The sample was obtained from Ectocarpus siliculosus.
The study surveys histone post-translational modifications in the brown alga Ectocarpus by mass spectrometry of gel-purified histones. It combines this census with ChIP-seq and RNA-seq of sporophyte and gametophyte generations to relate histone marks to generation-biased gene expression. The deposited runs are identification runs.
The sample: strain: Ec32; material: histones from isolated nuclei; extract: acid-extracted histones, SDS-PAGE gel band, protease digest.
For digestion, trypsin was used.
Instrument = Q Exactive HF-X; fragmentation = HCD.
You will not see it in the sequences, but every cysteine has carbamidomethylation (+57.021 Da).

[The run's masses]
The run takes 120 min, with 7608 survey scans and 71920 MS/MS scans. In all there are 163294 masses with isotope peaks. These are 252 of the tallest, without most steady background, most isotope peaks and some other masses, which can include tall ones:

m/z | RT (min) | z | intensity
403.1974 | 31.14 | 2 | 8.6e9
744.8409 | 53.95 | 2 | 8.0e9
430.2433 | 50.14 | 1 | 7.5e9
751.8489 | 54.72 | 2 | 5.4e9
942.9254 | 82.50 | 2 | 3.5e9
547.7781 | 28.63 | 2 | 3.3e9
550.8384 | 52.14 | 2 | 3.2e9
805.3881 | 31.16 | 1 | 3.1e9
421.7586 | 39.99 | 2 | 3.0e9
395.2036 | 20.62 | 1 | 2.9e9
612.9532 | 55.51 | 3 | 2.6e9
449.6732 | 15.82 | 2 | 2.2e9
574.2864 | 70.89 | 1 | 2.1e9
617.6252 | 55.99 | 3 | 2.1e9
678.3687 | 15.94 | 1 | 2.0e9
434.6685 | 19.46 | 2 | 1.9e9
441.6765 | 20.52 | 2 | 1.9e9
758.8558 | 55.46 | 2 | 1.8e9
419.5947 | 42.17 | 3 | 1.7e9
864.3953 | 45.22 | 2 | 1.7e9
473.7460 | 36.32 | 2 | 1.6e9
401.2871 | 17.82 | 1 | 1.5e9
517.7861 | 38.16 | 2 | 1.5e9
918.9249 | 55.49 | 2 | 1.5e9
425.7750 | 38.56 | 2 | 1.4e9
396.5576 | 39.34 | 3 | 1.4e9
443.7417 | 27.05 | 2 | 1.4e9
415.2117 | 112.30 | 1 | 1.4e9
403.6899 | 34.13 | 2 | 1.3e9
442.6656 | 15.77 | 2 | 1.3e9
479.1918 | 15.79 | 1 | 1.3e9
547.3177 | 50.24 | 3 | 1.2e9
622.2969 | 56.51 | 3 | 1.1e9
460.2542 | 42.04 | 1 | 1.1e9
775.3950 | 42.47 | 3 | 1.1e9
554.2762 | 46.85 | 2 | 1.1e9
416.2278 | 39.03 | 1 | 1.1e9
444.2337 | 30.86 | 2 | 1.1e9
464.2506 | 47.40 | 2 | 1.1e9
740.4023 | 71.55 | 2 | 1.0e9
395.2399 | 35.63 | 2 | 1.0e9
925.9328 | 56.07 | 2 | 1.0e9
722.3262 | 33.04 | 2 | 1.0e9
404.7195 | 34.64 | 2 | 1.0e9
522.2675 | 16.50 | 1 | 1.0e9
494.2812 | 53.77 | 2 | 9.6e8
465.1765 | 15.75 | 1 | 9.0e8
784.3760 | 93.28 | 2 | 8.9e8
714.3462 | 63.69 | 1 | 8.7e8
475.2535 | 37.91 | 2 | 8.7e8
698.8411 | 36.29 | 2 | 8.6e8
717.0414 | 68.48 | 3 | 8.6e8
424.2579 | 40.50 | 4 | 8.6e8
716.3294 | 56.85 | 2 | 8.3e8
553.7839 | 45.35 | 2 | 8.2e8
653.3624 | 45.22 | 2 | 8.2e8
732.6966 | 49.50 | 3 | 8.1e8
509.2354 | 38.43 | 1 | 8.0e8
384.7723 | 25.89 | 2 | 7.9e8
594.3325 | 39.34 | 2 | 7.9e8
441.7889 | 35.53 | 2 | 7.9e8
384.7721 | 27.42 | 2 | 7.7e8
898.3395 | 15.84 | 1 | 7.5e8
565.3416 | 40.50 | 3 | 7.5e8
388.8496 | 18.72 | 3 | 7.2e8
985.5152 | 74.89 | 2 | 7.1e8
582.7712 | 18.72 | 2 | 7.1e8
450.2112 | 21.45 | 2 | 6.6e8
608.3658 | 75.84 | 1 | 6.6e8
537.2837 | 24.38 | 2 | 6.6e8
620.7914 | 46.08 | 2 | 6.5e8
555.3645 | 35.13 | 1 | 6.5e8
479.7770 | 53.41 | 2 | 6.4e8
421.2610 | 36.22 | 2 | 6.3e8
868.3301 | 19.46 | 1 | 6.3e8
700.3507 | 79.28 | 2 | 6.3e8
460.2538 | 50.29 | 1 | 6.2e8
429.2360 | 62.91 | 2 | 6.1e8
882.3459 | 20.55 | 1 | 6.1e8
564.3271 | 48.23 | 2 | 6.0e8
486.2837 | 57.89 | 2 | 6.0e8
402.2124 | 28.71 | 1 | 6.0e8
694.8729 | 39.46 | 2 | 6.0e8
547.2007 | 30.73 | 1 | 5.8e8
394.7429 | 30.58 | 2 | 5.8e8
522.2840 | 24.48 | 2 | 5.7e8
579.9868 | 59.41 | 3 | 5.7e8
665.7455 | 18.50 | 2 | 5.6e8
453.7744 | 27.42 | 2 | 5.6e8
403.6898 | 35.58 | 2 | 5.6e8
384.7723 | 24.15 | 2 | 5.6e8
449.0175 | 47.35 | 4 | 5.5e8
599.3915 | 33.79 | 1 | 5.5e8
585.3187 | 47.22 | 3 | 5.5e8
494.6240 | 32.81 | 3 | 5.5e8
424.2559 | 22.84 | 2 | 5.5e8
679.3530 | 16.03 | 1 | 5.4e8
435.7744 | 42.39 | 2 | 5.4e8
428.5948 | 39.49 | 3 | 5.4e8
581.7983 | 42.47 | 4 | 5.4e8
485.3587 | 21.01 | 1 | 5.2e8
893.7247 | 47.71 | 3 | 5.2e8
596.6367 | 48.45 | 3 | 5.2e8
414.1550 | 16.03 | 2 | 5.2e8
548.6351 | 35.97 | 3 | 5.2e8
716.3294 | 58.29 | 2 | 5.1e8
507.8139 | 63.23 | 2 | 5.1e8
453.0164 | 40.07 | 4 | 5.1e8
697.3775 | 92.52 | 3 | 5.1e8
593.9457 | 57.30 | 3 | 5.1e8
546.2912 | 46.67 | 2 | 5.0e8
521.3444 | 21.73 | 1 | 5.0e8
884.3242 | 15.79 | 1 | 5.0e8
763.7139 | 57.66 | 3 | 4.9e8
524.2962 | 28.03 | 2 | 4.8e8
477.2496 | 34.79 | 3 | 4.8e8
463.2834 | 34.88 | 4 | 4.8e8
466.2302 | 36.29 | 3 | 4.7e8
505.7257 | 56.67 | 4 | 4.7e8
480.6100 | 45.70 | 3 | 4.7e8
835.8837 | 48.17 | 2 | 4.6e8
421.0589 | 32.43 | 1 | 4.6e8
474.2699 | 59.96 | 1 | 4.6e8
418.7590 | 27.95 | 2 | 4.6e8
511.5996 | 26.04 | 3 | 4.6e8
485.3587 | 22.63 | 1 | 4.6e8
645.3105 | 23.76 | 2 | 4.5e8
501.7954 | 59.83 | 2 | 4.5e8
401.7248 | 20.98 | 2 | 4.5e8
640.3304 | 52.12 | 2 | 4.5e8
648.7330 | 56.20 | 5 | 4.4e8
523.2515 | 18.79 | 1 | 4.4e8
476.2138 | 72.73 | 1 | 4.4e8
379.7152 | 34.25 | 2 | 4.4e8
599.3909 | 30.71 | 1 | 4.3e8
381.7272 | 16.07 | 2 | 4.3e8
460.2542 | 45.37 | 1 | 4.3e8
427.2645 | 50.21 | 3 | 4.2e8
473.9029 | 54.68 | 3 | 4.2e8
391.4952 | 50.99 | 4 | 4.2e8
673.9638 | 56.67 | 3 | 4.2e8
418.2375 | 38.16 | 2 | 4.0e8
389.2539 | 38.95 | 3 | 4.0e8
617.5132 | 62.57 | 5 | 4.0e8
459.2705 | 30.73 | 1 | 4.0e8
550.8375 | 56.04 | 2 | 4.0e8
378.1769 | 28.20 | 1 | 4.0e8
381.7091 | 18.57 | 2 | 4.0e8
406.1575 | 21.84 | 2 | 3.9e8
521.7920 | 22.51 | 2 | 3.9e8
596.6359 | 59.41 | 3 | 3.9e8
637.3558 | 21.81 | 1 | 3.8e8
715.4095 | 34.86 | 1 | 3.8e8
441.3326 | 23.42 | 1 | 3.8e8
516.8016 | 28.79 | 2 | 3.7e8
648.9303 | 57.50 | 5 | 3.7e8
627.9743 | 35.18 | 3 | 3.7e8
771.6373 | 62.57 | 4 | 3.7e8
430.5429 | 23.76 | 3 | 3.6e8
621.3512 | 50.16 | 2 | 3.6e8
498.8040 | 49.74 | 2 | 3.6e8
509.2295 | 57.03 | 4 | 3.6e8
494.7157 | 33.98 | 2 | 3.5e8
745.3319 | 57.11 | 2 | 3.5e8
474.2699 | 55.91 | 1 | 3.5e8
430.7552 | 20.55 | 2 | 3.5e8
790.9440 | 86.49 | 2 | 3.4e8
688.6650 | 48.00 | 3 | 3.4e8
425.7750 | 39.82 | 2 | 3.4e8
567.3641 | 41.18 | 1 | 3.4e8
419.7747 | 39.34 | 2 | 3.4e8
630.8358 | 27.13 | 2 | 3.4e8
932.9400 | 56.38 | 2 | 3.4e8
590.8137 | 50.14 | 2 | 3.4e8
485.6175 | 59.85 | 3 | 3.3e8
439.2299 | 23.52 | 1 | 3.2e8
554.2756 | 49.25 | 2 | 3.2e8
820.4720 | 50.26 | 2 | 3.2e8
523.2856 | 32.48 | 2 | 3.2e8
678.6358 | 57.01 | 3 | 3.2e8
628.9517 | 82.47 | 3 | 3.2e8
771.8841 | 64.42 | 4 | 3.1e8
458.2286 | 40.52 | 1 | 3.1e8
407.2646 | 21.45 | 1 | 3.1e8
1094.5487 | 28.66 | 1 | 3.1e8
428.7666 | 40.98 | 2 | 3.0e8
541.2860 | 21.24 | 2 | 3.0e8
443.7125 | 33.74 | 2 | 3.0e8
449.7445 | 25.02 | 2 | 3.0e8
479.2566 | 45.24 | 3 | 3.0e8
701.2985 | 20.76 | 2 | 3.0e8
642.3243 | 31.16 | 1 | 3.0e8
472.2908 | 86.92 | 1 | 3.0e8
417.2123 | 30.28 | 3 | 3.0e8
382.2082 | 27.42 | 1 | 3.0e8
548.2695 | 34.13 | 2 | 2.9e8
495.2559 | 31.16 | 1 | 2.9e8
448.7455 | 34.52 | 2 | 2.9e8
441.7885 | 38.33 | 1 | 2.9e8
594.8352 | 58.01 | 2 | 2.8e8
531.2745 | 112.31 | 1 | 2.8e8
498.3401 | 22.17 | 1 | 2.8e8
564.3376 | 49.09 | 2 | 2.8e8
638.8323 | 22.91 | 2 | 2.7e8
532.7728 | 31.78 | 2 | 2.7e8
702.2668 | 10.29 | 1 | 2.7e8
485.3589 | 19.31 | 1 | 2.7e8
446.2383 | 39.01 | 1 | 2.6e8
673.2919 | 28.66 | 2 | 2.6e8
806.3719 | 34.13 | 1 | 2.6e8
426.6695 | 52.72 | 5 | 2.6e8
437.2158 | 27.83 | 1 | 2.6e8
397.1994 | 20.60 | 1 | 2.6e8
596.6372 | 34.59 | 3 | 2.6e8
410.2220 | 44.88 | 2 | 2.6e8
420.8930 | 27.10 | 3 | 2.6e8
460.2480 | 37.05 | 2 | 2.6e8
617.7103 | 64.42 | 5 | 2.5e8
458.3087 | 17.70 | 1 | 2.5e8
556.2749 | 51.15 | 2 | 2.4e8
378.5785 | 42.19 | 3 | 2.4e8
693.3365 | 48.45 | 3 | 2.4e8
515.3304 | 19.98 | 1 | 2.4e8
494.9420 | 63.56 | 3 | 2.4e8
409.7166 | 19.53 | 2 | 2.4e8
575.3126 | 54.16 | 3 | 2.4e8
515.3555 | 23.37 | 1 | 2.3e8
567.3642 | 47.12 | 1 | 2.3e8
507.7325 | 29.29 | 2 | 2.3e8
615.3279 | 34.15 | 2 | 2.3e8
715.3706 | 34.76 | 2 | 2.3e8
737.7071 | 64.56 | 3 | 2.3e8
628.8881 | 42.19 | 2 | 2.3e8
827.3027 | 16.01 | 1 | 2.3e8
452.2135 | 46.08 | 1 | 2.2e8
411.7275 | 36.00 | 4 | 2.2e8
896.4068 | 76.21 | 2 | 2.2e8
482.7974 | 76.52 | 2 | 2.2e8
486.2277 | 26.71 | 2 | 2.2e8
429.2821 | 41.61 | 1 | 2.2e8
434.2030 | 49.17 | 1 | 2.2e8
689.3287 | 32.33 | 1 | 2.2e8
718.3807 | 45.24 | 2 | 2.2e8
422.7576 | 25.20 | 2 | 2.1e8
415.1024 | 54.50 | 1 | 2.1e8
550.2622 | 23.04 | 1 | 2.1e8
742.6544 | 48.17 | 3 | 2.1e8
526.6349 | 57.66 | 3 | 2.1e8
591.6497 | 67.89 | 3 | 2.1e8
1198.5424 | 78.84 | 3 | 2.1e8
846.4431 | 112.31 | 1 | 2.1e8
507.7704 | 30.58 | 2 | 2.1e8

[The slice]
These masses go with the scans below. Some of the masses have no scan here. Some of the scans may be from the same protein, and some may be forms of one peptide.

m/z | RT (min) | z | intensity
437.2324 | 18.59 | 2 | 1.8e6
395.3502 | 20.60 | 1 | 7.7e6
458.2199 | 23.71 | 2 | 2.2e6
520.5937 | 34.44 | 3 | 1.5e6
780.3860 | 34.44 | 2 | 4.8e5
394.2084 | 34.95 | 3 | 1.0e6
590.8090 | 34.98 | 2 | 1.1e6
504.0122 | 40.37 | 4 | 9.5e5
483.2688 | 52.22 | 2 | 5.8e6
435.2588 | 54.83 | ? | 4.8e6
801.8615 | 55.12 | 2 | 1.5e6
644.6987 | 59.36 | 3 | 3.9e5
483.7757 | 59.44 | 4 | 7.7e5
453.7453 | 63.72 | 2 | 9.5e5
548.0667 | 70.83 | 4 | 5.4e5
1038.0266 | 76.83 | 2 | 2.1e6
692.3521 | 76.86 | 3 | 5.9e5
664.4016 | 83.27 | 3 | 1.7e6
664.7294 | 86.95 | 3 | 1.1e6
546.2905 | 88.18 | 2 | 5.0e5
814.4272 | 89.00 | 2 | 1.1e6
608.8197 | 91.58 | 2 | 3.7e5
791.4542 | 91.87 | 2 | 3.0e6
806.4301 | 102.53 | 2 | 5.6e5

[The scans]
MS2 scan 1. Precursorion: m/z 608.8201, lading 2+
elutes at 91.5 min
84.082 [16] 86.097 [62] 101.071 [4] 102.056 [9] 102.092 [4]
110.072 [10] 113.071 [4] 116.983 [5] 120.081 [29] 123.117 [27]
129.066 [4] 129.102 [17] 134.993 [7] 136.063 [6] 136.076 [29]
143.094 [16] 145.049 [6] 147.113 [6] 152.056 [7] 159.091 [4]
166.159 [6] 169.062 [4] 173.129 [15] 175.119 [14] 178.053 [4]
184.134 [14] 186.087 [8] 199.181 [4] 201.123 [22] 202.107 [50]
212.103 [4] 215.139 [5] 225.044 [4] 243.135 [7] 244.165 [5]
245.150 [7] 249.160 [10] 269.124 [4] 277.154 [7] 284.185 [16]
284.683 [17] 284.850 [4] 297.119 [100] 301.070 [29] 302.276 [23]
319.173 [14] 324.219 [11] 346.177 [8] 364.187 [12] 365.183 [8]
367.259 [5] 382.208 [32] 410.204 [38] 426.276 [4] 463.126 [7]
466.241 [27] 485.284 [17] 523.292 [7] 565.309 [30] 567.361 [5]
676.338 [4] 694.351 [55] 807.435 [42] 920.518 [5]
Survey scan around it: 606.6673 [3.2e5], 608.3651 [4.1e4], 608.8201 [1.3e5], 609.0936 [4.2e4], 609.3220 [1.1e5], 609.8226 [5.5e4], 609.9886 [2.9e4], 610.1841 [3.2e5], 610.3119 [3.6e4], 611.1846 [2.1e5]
Top candidate: [Gln->pyro-Glu]-QGQILEVFGSR (prob. 0.99)
Matched peaks: b3 at 297.119 | L/I immonium at 86.097 | y6 at 694.351 | y7 at 807.435 | b4 at 410.204 | a4 at 382.208 | y5 at 565.309 | F immonium at 120.081 | y4 at 466.241 | y3 at 319.173 | y1 at 175.119 | E immonium at 102.056 | int. GQ at 186.087 | b5 at 523.292 | int. LE at 243.135 | int. LE-CO at 215.139 | y8 at 920.518 | b2 at 169.062 | Q immonium at 101.071 | y6-H2O at 676.338 | a3 at 269.124

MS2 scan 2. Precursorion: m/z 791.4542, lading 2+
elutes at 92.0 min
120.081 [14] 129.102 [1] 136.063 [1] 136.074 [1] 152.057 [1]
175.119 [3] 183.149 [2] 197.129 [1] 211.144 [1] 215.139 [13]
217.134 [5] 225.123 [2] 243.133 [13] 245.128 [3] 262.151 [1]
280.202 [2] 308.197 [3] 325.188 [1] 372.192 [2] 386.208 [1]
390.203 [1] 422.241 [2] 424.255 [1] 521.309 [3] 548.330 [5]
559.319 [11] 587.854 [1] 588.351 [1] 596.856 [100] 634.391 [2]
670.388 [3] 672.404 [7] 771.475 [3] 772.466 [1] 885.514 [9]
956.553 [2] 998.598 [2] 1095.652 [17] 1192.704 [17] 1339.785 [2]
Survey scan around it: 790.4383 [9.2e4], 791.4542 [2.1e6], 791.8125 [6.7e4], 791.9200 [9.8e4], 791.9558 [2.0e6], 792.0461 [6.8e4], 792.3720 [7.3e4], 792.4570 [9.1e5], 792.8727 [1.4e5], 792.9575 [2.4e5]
Top candidate: EIFPPINVLPSLSR (prob. 0.99)
Matched peaks: y11 2+ at 596.856 | y11 at 1192.704 | y10 at 1095.652 | F immonium at 120.081 | b2 at 243.133 | a2 at 215.139 | y5 at 559.319 | y8 at 885.514 | y6 at 672.404 | y10 2+ at 548.330 | y2-NH3 at 245.128 | y12 2+ at 670.388 | int. PPI at 308.197 | y7 at 771.475 | y1 at 175.119 | int. PPINV at 521.309 | y9 at 998.598 | int. PI-CO at 183.149 | b2-H2O at 225.123 | b3-H2O at 372.192 | int. PPINVL at 634.391 | int. PPIN at 422.241 | b3 at 390.203 | int. PI at 211.144 | y11-H2O 2+ iso1 at 588.351 | int. PIN at 325.188 | int. PINV at 424.255 | y11-H2O 2+ at 587.854 | y2 at 262.151

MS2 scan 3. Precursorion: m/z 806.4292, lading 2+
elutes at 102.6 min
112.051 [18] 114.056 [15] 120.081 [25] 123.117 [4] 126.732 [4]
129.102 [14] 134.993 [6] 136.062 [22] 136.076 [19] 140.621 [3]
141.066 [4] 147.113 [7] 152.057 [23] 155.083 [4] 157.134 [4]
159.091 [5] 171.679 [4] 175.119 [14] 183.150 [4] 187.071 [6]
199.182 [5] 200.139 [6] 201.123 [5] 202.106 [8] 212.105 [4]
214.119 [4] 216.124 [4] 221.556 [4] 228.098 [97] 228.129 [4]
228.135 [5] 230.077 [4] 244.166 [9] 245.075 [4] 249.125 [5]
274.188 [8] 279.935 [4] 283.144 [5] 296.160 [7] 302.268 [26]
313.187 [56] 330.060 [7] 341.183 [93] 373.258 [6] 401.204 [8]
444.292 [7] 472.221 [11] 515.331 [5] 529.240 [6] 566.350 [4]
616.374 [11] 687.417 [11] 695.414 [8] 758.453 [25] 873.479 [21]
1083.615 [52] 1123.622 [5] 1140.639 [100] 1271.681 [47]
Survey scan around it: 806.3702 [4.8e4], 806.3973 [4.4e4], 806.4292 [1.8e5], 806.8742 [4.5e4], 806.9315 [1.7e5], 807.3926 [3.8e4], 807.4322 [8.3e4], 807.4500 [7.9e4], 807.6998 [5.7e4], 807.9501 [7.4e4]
Top candidate: [Acetyl]-ANIMGPLDAATAAVVR (prob. 0.99)
Matched peaks: y12 at 1140.639 | b2 at 228.098 | b3 at 341.183 | a3 at 313.187 | y11 at 1083.615 | y13 at 1271.681 | y8 at 758.453 | y9 at 873.479 | b1 at 114.056 | y1 at 175.119 | b4 at 472.221 | y6 at 616.374 | y7 at 687.417 | y2 at 274.188 | y4 at 444.292 | y3 at 373.258 | b5 at 529.240 | int. NI-CO at 200.139 | int. DA at 187.071 | y5 at 515.331 | int. NI at 228.135 | y12-NH3 at 1123.622 | int. GP at 155.083

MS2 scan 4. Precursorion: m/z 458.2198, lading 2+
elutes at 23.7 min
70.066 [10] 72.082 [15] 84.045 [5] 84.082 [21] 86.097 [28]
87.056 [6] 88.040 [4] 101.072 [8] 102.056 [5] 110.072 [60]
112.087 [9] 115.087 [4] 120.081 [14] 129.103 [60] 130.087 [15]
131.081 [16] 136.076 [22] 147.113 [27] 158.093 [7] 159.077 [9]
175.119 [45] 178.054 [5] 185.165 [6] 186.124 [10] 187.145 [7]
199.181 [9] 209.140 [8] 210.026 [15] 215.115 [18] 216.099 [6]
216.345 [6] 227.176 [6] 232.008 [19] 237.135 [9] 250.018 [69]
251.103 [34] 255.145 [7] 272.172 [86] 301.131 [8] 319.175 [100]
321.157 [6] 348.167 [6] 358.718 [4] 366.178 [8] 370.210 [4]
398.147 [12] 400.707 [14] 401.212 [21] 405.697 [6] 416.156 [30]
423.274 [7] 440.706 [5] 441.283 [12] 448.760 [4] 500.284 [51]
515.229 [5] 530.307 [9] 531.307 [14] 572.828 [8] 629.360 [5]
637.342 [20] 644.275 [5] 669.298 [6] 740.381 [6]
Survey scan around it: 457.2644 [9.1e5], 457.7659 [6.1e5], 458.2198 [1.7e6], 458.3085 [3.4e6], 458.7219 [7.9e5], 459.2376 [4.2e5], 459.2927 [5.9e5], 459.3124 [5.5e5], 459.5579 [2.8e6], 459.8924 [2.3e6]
Top candidate: DYHVEPR (prob. 0.99)
Matched peaks: y5 2+ at 319.175 | y2 at 272.172 | H immonium at 110.072 | y4 at 500.284 | y1 at 175.119 | a2 at 251.103 | b3 at 416.156 | Y immonium at 136.076 | y3 at 401.212 | y5 at 637.342 | V immonium at 72.082 | y6 2+ at 400.707 | b3-H2O at 398.147 | P immonium at 70.066 | R-NH3 immonium at 112.087 | int. HV at 237.135 | int. YH at 301.131 | int. HVE at 366.178 | int. HV-CO at 209.140 | y1-NH3 at 158.093 | y2-NH3 at 255.145 | int. HVE-H2O at 348.167 | E-H2O immonium at 84.045 | b4 at 515.229 | E immonium at 102.056 | a1 at 88.040

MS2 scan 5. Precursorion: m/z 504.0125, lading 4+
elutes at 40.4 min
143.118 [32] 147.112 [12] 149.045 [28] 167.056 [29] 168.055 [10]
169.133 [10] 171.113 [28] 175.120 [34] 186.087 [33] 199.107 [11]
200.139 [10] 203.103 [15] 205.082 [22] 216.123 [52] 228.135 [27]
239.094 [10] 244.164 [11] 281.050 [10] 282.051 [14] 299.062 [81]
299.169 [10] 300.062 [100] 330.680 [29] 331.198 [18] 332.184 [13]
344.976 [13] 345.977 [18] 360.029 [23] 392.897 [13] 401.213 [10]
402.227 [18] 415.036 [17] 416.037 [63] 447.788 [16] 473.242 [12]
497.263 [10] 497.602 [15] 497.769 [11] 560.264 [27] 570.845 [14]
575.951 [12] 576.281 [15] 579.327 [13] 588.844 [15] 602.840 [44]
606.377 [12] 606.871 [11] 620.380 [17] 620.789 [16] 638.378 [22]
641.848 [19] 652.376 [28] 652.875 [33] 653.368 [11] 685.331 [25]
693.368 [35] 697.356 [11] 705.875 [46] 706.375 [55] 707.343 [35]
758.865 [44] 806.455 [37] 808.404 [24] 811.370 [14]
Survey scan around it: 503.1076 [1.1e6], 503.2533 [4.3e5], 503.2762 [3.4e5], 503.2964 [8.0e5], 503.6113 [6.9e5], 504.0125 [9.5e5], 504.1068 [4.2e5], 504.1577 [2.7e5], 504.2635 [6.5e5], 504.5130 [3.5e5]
Top candidate: AVVQVFEGTHGIDNRNTR (prob. 0.90)
Matched peaks: y13 2+ at 758.865 | y1 at 175.120 | a2 at 143.118 | y5 2+ at 330.680 | b2 at 171.113 | y12 2+ at 685.331 | y14 2+ at 808.404 | y8 2+ at 473.242

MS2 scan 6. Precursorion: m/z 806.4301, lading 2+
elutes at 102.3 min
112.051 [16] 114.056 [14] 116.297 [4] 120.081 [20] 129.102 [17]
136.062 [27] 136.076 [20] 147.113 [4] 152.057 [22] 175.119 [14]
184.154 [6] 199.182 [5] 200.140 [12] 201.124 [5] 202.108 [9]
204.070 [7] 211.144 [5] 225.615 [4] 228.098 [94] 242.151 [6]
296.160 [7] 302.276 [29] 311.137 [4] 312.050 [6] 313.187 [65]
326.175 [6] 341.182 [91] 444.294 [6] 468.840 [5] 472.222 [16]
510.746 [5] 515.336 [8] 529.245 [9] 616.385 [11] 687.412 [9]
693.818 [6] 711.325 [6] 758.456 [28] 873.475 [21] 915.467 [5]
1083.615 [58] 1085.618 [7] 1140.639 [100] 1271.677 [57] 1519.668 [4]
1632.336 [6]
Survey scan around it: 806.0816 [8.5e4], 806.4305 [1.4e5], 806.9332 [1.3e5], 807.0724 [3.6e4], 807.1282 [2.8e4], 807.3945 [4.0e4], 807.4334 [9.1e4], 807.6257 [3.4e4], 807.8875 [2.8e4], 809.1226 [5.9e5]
Same precursor as scan 3 and at about the same time. Recurring here: that scan's y5, y6, y7, y8, y9, y11, y12 and y13.
Top candidate: [Acetyl]-ANIMGPLDAATAAVVR (prob. 0.99)
Matched peaks: y12 at 1140.639 | b2 at 228.098 | b3 at 341.182 | a3 at 313.187 | y11 at 1083.615 | y13 at 1271.677 | y8 at 758.456 | y9 at 873.475 | b4 at 472.222 | b1 at 114.056 | y1 at 175.119 | y6 at 616.385 | b5 at 529.245 | y7 at 687.412 | y5 at 515.336 | int. AAV at 242.151 | y4 at 444.294 | int. PL at 211.144

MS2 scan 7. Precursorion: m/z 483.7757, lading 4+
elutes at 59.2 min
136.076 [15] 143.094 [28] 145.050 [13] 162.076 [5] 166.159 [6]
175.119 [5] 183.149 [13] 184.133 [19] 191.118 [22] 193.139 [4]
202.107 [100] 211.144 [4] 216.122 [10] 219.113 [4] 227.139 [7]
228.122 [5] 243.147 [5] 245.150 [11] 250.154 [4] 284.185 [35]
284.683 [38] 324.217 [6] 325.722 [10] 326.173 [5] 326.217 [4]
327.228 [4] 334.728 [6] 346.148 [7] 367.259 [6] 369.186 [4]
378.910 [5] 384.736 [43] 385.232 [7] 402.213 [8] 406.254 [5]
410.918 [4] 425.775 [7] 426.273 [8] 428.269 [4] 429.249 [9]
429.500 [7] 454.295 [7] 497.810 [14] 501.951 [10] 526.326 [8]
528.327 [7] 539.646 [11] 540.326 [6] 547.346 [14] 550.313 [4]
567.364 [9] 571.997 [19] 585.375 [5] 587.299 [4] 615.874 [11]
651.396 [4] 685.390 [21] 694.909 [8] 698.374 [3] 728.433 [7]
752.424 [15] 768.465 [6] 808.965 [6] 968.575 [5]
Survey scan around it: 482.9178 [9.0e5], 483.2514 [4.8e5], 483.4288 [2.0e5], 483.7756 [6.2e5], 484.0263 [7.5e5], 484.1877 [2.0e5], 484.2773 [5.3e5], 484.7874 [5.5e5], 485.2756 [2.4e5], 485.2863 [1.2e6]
Top candidate: AFPLDSAHVSPLIRPGVR (prob. 0.99)
Matched peaks: a2 at 191.118 | y16 3+ at 571.997 | y14 2+ at 752.424 | y10 2+ at 547.346 | y9 2+ at 497.810 | y15 3+ at 539.646 | y11 2+ at 615.874 | y14 3+ at 501.951 | b4 at 429.249 | y13 2+ at 694.909 | y8 2+ at 454.295 | y15 2+ at 808.965 | y1 at 175.119 | int. PLD at 326.173 | b2 at 219.113 | y11 3+ at 410.918 | y12 2+ at 651.396

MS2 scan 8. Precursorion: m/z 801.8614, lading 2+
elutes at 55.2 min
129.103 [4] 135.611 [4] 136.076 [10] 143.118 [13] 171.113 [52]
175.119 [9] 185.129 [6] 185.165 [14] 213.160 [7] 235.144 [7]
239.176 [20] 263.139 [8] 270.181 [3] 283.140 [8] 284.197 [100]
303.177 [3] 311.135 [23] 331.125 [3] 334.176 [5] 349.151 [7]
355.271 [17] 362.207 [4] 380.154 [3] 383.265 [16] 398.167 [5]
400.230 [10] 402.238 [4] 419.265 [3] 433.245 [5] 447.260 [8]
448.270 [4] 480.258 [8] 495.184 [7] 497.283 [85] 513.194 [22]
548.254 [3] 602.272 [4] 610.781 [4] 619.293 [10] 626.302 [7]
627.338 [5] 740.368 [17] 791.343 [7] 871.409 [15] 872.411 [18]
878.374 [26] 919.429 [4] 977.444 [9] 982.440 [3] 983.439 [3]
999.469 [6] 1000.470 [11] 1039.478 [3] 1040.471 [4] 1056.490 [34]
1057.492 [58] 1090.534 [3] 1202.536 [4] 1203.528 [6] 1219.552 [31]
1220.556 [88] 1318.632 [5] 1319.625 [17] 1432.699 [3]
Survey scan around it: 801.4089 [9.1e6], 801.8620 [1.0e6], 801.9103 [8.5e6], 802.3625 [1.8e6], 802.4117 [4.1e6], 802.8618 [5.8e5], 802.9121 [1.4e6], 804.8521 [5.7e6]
Top candidate: [Gln->pyro-Glu]-QAGASDLVSGDAK[Methyl]EEE (prob. 0.90)
Matched peaks: y8 at 878.374 | b4 at 311.135 | b6 at 513.194 | y5 at 619.293 | y9 at 977.444 | a4 at 283.140 | b6-H2O at 495.184 | y7 at 791.343 | b5 at 398.167 | y5-NH3 at 602.272 | y4 at 548.254 | y10 at 1090.534 | b5-H2O at 380.154
Apparently also in the isolation window: VALVYGQMNEPPGAR [z=2] - b2 at 171.113 | y1 at 175.119 | b3 at 284.197 | y3 at 303.177 | b4 at 383.265 | y4 at 400.230 | y5 at 497.283 | y7 at 740.368 | y8 at 871.409 | y9 at 999.469 | y10 at 1056.490 | y11 at 1219.552

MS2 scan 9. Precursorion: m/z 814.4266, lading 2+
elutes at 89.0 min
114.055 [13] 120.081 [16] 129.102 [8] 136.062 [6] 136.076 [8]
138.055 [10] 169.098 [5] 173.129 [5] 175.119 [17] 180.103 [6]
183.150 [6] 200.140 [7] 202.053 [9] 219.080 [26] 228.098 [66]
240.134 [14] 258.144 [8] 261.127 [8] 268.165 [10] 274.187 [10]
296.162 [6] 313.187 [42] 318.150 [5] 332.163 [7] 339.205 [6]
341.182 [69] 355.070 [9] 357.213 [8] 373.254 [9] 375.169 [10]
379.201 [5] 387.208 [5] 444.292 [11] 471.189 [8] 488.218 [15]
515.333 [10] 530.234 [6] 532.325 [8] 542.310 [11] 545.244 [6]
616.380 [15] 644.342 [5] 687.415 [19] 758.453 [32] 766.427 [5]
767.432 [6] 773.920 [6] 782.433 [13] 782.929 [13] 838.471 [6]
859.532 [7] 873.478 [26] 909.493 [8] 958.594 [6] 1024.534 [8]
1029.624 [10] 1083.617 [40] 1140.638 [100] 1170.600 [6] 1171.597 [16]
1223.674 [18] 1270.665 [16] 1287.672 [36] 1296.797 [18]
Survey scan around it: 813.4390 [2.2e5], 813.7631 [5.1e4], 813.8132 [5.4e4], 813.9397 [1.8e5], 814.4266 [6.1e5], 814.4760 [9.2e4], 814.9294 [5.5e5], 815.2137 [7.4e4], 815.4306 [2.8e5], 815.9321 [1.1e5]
Compared with scan 6, the neutral mass is about 15.99 Da heavier. The peaks in common include that scan's y4, y5, y6, y7, y8, y9, y11 and y12. Shifted by that mass: scan 6's b4 to 488.218, b5 to 545.244, y13 to 1287.672.
Top candidate: [Acetyl]-ANIM[Oxidation]GPLDAATAAVVR (prob. 0.99)
Matched peaks: y12 at 1140.638 | b3 at 341.182 | b2 at 228.098 | a3 at 313.187 | y11 at 1083.617 | y13 at 1287.672 | y8 at 758.453 | y9 at 873.478 | y7 at 687.415 | y13-CH4SO at 1223.674 | y1 at 175.119 | b4 at 488.218 | y6 at 616.380 | precursor-CH4SO 2+ iso1 at 782.929 | b1 at 114.055 | precursor-CH4SO 2+ at 782.433 | y4 at 444.292 | y11 2+ at 542.310 | y2 at 274.187 | y5 at 515.333 | int. NIM[Oxidation] at 375.169 | int. GPL at 268.165 | y3 at 373.254 | int. IM[Oxidation] at 261.127 | b4-NH3 at 471.189 | b5 at 545.244 | y13 2+ at 644.342 | int. IM[Oxidation]G at 318.150
Apparently also in the isolation window: GSIVVFDAAYAPFIR [z=2] - b3 at 258.144 | b4 at 357.213 | y4 at 532.325 | y6 at 766.427 | y10 at 1170.600

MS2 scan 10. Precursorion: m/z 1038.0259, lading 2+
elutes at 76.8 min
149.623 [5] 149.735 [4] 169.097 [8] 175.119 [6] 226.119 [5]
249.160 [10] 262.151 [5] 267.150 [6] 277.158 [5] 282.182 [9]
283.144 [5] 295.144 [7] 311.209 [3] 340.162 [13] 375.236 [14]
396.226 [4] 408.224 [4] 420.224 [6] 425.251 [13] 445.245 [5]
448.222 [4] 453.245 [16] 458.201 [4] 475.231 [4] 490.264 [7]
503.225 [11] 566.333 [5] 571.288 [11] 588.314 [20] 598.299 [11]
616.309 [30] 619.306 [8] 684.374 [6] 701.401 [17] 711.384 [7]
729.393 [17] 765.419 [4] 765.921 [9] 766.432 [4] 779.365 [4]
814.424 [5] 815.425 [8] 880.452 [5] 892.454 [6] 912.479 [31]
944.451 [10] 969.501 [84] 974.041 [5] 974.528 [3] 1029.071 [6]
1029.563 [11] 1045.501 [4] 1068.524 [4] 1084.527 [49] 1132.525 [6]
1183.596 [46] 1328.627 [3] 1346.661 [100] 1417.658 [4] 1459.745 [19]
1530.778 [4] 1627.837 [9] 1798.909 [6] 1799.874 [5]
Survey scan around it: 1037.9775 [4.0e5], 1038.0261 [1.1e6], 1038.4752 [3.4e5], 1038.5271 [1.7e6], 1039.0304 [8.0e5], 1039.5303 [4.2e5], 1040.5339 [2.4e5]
Top candidate: LYGGGPAIYVDGPPVEDLSR (prob. 0.99)
Matched peaks: y12 at 1346.661 | y9 at 969.501 | y10 at 1084.527 | y11 at 1183.596 | y8 at 912.479 | b7 at 616.309 | a7 at 588.314 | y13 at 1459.745 | b8 at 729.393 | a8 at 701.401 | y3 at 375.236 | b7-H2O at 598.299 | a2 at 249.160 | int. PAI at 282.182 | y15 at 1627.837 | int. PA at 169.097 | y7 at 815.425 | y5 at 619.306 | y4 at 490.264 | b8-H2O at 711.384 | y1 at 175.119 | y18 at 1798.909 | a5 at 420.224 | b9 at 892.454 | y15 2+ at 814.424 | y2 at 262.151 | int. GPA at 226.119 | int. PAIY at 445.245 | b2 at 277.158 | y14 at 1530.778 | b5 at 448.222

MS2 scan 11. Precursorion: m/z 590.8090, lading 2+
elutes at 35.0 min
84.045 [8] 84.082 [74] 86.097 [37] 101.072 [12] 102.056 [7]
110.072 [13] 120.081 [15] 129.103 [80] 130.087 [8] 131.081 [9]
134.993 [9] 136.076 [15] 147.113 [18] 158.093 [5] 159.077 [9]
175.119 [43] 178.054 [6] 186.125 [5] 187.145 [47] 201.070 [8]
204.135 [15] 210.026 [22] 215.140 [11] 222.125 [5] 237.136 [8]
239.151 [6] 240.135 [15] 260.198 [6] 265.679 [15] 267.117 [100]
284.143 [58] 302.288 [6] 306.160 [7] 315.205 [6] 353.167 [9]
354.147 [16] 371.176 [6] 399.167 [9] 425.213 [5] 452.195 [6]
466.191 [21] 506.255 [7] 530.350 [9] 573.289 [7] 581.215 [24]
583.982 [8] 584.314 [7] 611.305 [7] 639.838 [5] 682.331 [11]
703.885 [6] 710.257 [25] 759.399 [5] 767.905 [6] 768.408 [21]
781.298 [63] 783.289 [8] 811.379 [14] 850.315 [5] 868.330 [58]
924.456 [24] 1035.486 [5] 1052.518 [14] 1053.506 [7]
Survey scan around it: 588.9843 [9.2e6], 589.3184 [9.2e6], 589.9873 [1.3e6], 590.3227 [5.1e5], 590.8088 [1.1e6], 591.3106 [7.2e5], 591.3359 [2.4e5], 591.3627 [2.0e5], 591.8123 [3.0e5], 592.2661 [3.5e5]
Top candidate: KQLEAWYSR (prob. 0.99)
Matched peaks: K-NH3 immonium at 84.082 | y1 at 175.119 | L/I immonium at 86.097 | y7 at 924.456 | Y immonium at 136.076 | b2-NH3 at 240.135 | y8 at 1052.518 | y6 at 811.379 | Q immonium at 101.072 | y5 at 682.331 | E-H2O immonium at 84.045 | E immonium at 102.056 | y4 at 611.305 | b2-H2O at 239.151 | y8-NH3 at 1035.486 | y1-NH3 at 158.093 | y3 at 425.213

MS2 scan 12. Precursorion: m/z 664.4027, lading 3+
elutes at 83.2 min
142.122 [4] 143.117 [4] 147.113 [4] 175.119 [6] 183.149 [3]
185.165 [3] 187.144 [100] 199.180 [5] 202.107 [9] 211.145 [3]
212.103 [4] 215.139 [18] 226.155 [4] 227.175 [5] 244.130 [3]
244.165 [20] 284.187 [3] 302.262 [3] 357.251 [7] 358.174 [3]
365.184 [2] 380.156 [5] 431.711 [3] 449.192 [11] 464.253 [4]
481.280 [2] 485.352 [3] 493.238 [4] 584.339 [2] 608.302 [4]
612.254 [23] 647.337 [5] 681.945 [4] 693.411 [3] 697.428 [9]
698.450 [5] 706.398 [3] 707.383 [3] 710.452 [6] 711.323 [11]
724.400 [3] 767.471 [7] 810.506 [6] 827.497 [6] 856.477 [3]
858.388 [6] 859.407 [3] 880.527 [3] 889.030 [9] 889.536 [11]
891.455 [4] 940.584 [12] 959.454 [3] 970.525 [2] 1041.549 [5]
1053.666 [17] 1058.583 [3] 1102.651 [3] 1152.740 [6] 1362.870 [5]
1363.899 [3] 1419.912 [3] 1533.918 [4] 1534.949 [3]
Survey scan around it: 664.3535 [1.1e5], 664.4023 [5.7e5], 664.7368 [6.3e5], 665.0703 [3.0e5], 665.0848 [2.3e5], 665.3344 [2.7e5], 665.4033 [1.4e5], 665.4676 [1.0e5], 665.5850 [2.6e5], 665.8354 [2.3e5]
Top candidate: TISGVNGPLVILENVKLPK (prob. 0.99)
Matched peaks: a2 at 187.144 | y2 at 244.165 | b2 at 215.139 | y9 at 1053.666 | y8 at 940.584 | y17 2+ iso1 at 889.536 | y17 2+ at 889.030 | y3 at 357.251 | y14 2+ at 767.471 | y10 at 1152.740 | y7 at 827.497 | y13 2+ at 710.452 | int. IL-CO at 199.180 | y6 at 698.450 | int. IL at 227.175 | y12 at 1362.870 | y12 2+ at 681.945 | y2-H2O at 226.155 | y1 at 147.113 | y14 at 1533.918 | y4 at 485.352 | int. PL-CO at 183.149 | y17-NH3 2+ at 880.527 | y13 at 1419.912 | int. SGV at 244.130 | int. SGVN at 358.174 | int. PL at 211.145

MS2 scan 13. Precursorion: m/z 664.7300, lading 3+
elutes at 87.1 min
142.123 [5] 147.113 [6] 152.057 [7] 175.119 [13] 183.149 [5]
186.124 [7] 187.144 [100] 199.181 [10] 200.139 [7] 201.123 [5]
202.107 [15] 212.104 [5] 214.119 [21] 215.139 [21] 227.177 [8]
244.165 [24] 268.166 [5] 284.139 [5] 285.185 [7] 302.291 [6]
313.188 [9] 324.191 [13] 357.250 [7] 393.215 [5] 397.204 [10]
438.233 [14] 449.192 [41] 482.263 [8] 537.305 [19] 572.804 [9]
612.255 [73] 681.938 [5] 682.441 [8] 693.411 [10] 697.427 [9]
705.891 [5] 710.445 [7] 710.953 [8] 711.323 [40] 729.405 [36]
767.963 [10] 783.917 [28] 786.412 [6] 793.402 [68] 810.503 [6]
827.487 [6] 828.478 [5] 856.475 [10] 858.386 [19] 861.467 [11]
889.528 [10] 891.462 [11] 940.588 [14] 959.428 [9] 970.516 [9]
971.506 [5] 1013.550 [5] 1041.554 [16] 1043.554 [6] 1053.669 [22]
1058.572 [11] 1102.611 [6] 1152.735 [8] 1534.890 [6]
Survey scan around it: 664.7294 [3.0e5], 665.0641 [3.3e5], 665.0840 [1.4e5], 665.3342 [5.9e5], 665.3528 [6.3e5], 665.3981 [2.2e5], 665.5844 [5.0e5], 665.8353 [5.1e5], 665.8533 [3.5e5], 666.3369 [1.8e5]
Relative to scan 12, this peptide measures about 0.98 Da heavier. Recurring here: that scan's y2, y3, y7, y8, y9, y10, y12 2+ and y13 2+. Shifted by that mass, divided by the ion's charge: that scan's y14 2+ to 767.963, y17 2+ to 889.528.
Top candidate: TISGVN[Deamidated]GPLVILENVKLPK (prob. 0.98)
Matched peaks: a2 at 187.144 | y2 at 244.165 | y9 at 1053.669 | b2 at 215.139 | y8 at 940.588 | y17 2+ at 889.528 | y14 2+ at 767.963 | y10 at 1152.735 | y12 2+ iso1 at 682.441 | y13 2+ at 710.445 | y3 at 357.250 | y7 at 827.487 | y1 at 147.113 | y12 2+ at 681.938 | int. GPL at 268.166

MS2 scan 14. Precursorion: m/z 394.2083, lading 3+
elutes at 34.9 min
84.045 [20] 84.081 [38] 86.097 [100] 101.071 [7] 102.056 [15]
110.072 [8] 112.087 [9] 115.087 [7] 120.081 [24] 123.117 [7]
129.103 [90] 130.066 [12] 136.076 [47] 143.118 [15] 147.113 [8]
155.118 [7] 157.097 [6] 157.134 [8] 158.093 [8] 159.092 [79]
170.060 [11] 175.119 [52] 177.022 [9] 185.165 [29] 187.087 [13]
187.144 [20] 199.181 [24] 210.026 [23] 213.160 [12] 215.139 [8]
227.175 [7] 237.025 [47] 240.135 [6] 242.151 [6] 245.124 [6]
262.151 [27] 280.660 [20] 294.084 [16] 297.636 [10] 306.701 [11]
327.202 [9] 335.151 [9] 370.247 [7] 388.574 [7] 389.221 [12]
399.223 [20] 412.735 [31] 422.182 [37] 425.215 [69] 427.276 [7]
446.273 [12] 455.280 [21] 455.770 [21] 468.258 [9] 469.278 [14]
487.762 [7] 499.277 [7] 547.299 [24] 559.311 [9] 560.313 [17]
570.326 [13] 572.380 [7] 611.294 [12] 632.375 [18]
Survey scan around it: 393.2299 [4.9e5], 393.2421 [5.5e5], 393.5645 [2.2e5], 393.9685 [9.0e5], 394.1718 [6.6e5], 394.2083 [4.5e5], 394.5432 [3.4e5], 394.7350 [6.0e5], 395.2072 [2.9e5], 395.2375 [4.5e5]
The same neutral mass as scan 11, in a different charge state and at about the same time. The peaks in common include scan 11's y1, y3 and y4.
Top candidate: KQLEAWYSR (prob. 0.99)
Matched peaks: L/I immonium at 86.097 | W immonium at 159.092 | y3 at 425.215 | y1 at 175.119 | Y immonium at 136.076 | K-NH3 immonium at 84.081 | y2 at 262.151 | E-H2O immonium at 84.045 | E immonium at 102.056 | b5 at 570.326 | y4 at 611.294 | y4-NH3 2+ at 297.636 | R-NH3 immonium at 112.087 | y1-NH3 at 158.093 | Q immonium at 101.071 | b3 at 370.247 | b2-NH3 at 240.135 | y2-NH3 at 245.124

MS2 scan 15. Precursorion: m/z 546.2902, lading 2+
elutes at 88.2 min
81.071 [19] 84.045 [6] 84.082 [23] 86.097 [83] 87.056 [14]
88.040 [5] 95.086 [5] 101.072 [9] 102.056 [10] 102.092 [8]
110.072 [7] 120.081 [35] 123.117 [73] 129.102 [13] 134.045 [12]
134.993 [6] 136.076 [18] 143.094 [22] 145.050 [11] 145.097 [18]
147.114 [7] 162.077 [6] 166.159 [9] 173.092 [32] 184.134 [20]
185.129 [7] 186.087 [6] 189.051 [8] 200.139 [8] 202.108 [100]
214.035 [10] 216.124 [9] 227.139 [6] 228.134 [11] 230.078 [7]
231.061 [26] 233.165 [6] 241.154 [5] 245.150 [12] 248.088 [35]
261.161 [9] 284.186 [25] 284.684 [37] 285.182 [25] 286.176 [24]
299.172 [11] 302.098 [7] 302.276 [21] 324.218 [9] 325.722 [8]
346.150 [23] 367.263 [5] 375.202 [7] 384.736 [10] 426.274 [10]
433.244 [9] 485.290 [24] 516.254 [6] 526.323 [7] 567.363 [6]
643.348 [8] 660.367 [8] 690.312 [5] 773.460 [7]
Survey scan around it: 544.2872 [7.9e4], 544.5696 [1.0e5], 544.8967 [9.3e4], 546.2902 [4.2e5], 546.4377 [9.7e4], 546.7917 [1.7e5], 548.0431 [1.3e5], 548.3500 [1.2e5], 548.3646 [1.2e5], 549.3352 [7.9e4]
Top candidate: TALFLNLAND (prob. 0.99)
Matched peaks: L/I immonium at 86.097 | y2 at 248.088 | F immonium at 120.081 | b2 at 173.092 | y2-NH3 at 231.061 | b3 at 286.176 | a2 at 145.097 | N immonium at 87.056 | y1 at 134.045 | int. NLA at 299.172 | b4 at 433.244 | b6 at 660.367 | b6-NH3 at 643.348 | y2-H2O at 230.078 | b7 at 773.460 | int. FLN at 375.202 | y3-NH3 at 302.098 | D immonium at 88.040

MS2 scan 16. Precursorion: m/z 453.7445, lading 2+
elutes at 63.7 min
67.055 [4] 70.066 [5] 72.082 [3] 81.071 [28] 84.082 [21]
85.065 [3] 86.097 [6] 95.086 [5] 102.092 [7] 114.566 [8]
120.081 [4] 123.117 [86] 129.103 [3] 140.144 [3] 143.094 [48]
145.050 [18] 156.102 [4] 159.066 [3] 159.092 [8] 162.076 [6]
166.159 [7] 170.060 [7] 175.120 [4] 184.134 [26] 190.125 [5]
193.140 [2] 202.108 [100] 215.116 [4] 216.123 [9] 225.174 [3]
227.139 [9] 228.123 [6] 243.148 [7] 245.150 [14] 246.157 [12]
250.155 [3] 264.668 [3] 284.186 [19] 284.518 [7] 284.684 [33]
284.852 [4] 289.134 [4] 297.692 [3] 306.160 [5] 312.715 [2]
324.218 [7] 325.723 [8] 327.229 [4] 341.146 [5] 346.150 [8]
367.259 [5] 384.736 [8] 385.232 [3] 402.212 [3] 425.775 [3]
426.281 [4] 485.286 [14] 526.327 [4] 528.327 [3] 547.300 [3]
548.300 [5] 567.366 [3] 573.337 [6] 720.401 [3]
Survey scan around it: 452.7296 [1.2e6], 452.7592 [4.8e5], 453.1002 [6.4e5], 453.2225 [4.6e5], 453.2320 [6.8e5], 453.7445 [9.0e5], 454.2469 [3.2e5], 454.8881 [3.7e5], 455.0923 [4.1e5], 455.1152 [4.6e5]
Top candidate: WFIVDAR (prob. 0.90)
Matched peaks: y2 at 246.157 | W immonium at 159.092 | L/I immonium at 86.097 | y5 at 573.337 | a2 at 306.160 | y1 at 175.120 | F immonium at 120.081 | V immonium at 72.082 | y6 at 720.401

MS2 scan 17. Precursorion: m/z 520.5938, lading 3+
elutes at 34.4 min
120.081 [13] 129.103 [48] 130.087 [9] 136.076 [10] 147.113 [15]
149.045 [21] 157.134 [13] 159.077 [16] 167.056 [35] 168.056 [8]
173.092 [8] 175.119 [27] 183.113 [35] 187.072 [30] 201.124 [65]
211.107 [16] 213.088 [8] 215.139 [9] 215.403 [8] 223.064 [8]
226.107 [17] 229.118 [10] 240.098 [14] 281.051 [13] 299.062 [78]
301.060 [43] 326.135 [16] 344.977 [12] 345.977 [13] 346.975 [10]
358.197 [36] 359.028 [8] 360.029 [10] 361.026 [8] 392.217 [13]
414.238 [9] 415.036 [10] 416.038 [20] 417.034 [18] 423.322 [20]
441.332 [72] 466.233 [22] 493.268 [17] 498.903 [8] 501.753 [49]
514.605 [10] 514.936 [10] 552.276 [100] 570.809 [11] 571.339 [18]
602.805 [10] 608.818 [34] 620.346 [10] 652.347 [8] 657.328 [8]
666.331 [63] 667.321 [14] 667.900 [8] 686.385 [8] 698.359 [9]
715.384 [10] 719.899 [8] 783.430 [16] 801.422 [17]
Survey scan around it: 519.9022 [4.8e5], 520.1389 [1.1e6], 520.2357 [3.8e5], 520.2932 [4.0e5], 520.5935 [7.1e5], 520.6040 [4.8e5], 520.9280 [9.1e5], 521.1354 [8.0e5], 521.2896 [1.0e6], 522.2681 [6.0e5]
Top candidate: EVDLTASEPEASRR (prob. 0.99)
Matched peaks: y10 2+ at 552.276 | a2 at 201.124 | y12 2+ at 666.331 | y9 2+ at 501.753 | y6 2+ at 358.197 | y11 2+ at 608.818 | y1 at 175.119 | y8 2+ at 466.233 | b2-H2O at 211.107 | b3-H2O at 326.135 | y6 at 715.384 | b2 at 229.118 | y6-NH3 at 698.359 | y12-H2O 2+ at 657.328

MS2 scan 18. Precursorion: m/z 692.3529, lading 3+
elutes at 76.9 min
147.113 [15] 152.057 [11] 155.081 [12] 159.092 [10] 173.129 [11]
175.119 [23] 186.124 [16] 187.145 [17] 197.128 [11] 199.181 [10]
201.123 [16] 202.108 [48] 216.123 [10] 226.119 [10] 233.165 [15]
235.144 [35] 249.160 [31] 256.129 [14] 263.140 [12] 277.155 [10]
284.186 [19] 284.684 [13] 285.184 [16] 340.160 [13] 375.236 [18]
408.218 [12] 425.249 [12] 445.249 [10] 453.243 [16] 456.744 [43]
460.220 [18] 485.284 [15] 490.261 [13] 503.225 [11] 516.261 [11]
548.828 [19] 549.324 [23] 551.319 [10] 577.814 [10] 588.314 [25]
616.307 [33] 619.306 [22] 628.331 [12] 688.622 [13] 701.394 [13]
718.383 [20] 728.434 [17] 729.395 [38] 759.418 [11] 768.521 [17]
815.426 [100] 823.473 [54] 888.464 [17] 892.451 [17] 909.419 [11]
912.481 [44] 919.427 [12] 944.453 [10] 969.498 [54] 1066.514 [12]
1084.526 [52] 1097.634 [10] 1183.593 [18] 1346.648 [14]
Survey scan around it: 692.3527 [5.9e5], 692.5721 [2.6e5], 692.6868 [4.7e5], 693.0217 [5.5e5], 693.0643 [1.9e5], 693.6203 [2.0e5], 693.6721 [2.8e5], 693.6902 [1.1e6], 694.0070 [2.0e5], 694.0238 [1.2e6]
The same neutral mass as scan 10, in a different charge state and at about the same time. The peaks in common include that scan's y4, y5, y7, y8, y9, y10, y11 and y12.
Top candidate: LYGGGPAIYVDGPPVEDLSR (prob. 0.99)
Matched peaks: y7 at 815.426 | y9 at 969.498 | y10 at 1084.526 | y8 at 912.481 | y8 2+ at 456.744 | b8 at 729.395 | int. YV-CO at 235.144 | b7 at 616.307 | a2 at 249.160 | a7 at 588.314 | y1 at 175.119 | y5 at 619.306 | y6 at 718.383 | y11 at 1183.593 | y3 at 375.236 | b9 at 892.451 | int. LS at 201.123 | y12 at 1346.648 | y4 at 490.261 | a8 at 701.394 | int. GP at 155.081 | int. YV at 263.140 | y7 2+ at 408.218 | y10-H2O at 1066.514 | int. PV at 197.128 | int. LS-CO at 173.129 | b2 at 277.155 | int. GPA at 226.119

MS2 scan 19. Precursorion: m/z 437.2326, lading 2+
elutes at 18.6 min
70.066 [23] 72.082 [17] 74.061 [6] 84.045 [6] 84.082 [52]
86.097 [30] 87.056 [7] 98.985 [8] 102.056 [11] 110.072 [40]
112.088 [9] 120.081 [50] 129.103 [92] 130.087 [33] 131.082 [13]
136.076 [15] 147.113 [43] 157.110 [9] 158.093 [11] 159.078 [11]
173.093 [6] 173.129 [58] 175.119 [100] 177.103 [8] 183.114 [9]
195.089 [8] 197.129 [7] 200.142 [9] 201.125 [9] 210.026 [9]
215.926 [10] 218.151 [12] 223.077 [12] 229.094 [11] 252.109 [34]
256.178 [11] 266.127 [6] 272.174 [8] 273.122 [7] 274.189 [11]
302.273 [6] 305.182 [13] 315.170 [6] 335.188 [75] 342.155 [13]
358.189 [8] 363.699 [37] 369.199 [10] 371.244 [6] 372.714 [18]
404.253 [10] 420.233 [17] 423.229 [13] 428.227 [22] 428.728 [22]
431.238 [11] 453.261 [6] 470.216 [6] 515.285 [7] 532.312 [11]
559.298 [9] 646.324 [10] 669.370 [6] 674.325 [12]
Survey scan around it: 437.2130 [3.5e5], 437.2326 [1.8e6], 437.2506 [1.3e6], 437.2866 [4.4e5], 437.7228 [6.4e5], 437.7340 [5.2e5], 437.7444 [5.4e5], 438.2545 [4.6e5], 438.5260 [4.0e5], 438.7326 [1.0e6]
Top candidate: FGHQVSAK (prob. 0.99)
Matched peaks: y1-H2O at 129.103 | y6 2+ at 335.188 | K-NH3 immonium at 84.082 | F immonium at 120.081 | y1 at 147.113 | H immonium at 110.072 | y7 2+ at 363.699 | y1-NH3 at 130.087 | precursor-H2O 2+ iso1 at 428.728 | precursor-H2O 2+ at 428.227 | V immonium at 72.082 | y3 at 305.182 | b3 at 342.155 | y2 at 218.151 | y5 at 532.312 | y4 at 404.253 | y2-NH3 at 201.125 | y2-H2O at 200.142 | a2 at 177.103 | y5-NH3 at 515.285 | b4 at 470.216 | Q-NH3 immonium at 84.045 | y6 at 669.370

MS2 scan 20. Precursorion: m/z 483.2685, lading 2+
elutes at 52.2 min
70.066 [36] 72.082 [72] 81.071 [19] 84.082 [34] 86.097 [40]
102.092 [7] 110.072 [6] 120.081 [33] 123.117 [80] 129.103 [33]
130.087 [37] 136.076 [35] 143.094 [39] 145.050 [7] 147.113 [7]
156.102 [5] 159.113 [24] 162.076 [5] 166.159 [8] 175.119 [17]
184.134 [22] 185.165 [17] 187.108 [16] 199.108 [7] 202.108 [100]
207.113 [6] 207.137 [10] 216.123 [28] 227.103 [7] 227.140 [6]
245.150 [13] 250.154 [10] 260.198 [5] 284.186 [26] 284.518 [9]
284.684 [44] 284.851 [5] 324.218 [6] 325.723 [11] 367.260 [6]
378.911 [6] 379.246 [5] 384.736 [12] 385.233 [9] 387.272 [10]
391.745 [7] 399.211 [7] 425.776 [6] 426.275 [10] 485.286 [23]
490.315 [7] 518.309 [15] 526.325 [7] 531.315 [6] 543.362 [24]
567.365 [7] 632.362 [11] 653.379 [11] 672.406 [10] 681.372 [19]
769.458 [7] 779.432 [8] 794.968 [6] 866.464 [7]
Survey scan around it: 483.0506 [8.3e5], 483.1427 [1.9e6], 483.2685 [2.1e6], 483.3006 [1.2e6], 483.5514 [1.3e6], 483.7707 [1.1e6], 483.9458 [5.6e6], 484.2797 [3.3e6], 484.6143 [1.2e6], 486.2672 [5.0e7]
Top candidate: VSFTGDVLK (prob. 0.99)
Matched peaks: V immonium at 72.082 | L/I immonium at 86.097 | y1-NH3 at 130.087 | K-NH3 immonium at 84.082 | y1-H2O at 129.103 | F immonium at 120.081 | a2 at 159.113 | b2 at 187.108 | y6 at 632.362 | y7 at 779.432 | y1 at 147.113 | y8 at 866.464 | y5 at 531.315 | y2 at 260.198

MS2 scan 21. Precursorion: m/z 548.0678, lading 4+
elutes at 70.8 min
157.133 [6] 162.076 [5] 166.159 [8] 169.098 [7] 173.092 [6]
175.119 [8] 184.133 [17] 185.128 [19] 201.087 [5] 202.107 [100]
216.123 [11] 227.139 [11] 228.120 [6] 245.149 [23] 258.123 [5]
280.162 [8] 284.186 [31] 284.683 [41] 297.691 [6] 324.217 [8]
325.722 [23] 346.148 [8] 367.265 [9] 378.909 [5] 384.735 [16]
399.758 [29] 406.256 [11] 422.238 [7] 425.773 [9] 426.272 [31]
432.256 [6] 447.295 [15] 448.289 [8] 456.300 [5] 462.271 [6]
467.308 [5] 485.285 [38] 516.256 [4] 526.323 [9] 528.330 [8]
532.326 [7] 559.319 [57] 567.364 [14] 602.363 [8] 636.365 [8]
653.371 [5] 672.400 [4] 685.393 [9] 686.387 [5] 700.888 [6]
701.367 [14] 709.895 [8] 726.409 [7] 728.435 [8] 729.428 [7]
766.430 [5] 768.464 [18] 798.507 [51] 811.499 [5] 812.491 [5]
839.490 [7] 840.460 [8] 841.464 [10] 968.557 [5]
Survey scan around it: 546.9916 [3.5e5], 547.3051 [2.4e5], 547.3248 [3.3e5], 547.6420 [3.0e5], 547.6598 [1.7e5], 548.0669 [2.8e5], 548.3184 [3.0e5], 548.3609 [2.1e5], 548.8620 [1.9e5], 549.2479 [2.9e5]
Against scan 2, the neutral mass is about 607.35 Da heavier. Recurring here: scan 2's y1, y5 and y6.
Top candidate: QLHTKEIFPPINVLPSLSR (prob. 0.90)
Matched peaks: y5 at 559.319 | b12-NH3 2+ at 701.367 | b12 2+ at 709.895 | y5 2+ at 280.162 | y1 at 175.119 | b12-H2O 2+ at 700.888 | y4 at 462.271 | y6 at 672.400

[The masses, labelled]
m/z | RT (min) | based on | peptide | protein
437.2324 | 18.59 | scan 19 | FGHQVSAK | DUSP domain-containing protein (D7FQQ4)
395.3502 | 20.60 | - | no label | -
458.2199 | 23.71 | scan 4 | DYHVEPR | Vacuolar proton pump subunit B (D8LCT6)
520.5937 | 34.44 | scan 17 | EVDLTASEPEASRR | DUSP domain-containing protein (D7FQQ4)
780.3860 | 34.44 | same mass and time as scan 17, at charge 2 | EVDLTASEPEASRR | DUSP domain-containing protein (D7FQQ4)
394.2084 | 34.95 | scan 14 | KQLEAWYSR | Vacuolar proton pump subunit B (D8LCT6)
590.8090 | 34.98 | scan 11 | KQLEAWYSR | Vacuolar proton pump subunit B (D8LCT6)
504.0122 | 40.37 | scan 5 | AVVQVFEGTHGIDNRNTR | Vacuolar proton pump subunit B (D8LCT6)
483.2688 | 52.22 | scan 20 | VSFTGDVLK | Vacuolar proton pump subunit B (D8LCT6)
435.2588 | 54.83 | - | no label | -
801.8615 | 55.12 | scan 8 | [Gln->pyro-Glu]-QAGASDLVSGDAK[Methyl]EEE | Vacuolar proton pump subunit B (D8LCT6)
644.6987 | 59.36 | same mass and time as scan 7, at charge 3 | AFPLDSAHVSPLIRPGVR | DUSP domain-containing protein (D7FQQ4)
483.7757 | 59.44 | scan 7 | AFPLDSAHVSPLIRPGVR | DUSP domain-containing protein (D7FQQ4)
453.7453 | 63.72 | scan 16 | WFIVDAR | DUSP domain-containing protein (D7FQQ4)
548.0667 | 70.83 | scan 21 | QLHTKEIFPPINVLPSLSR | Vacuolar proton pump subunit B (D8LCT6)
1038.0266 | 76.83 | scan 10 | LYGGGPAIYVDGPPVEDLSR | DUSP domain-containing protein (D7FQQ4)
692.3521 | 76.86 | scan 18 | LYGGGPAIYVDGPPVEDLSR | DUSP domain-containing protein (D7FQQ4)
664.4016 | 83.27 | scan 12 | TISGVNGPLVILENVKLPK | Vacuolar proton pump subunit B (D8LCT6)
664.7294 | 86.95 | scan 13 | TISGVN[Deamidated]GPLVILENVKLPK | Vacuolar proton pump subunit B (D8LCT6)
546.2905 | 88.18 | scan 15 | TALFLNLAND | Vacuolar proton pump subunit B (D8LCT6)
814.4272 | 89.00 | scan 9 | [Acetyl]-ANIM[Oxidation]GPLDAATAAVVR | Vacuolar proton pump subunit B (D8LCT6)
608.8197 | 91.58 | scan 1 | [Gln->pyro-Glu]-QGQILEVFGSR | Vacuolar proton pump subunit B (D8LCT6)
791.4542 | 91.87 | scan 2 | EIFPPINVLPSLSR | Vacuolar proton pump subunit B (D8LCT6)
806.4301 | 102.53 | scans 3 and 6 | [Acetyl]-ANIMGPLDAATAAVVR | Vacuolar proton pump subunit B (D8LCT6)

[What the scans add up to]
- Scans 1, 2, 3, 4, 5, 6, 8, 9, 11, 12, 13, 14, 15, 20 and 21: 11 peptides of Vacuolar proton pump subunit B (Esi_0111_0009, D8LCT6). These scans cover residues 2-24, 29-47, 63-100, 227-236, 352-370, 468-476 and 482-497 of its 497 residues.
- Scans 7, 10, 16, 17, 18 and 19: 5 peptides of DUSP domain-containing protein (Esi_0207_0016, D7FQQ4). These scans cover residues 207-220, 228-245, 434-440, 504-523 and 528-535 of its 639 residues.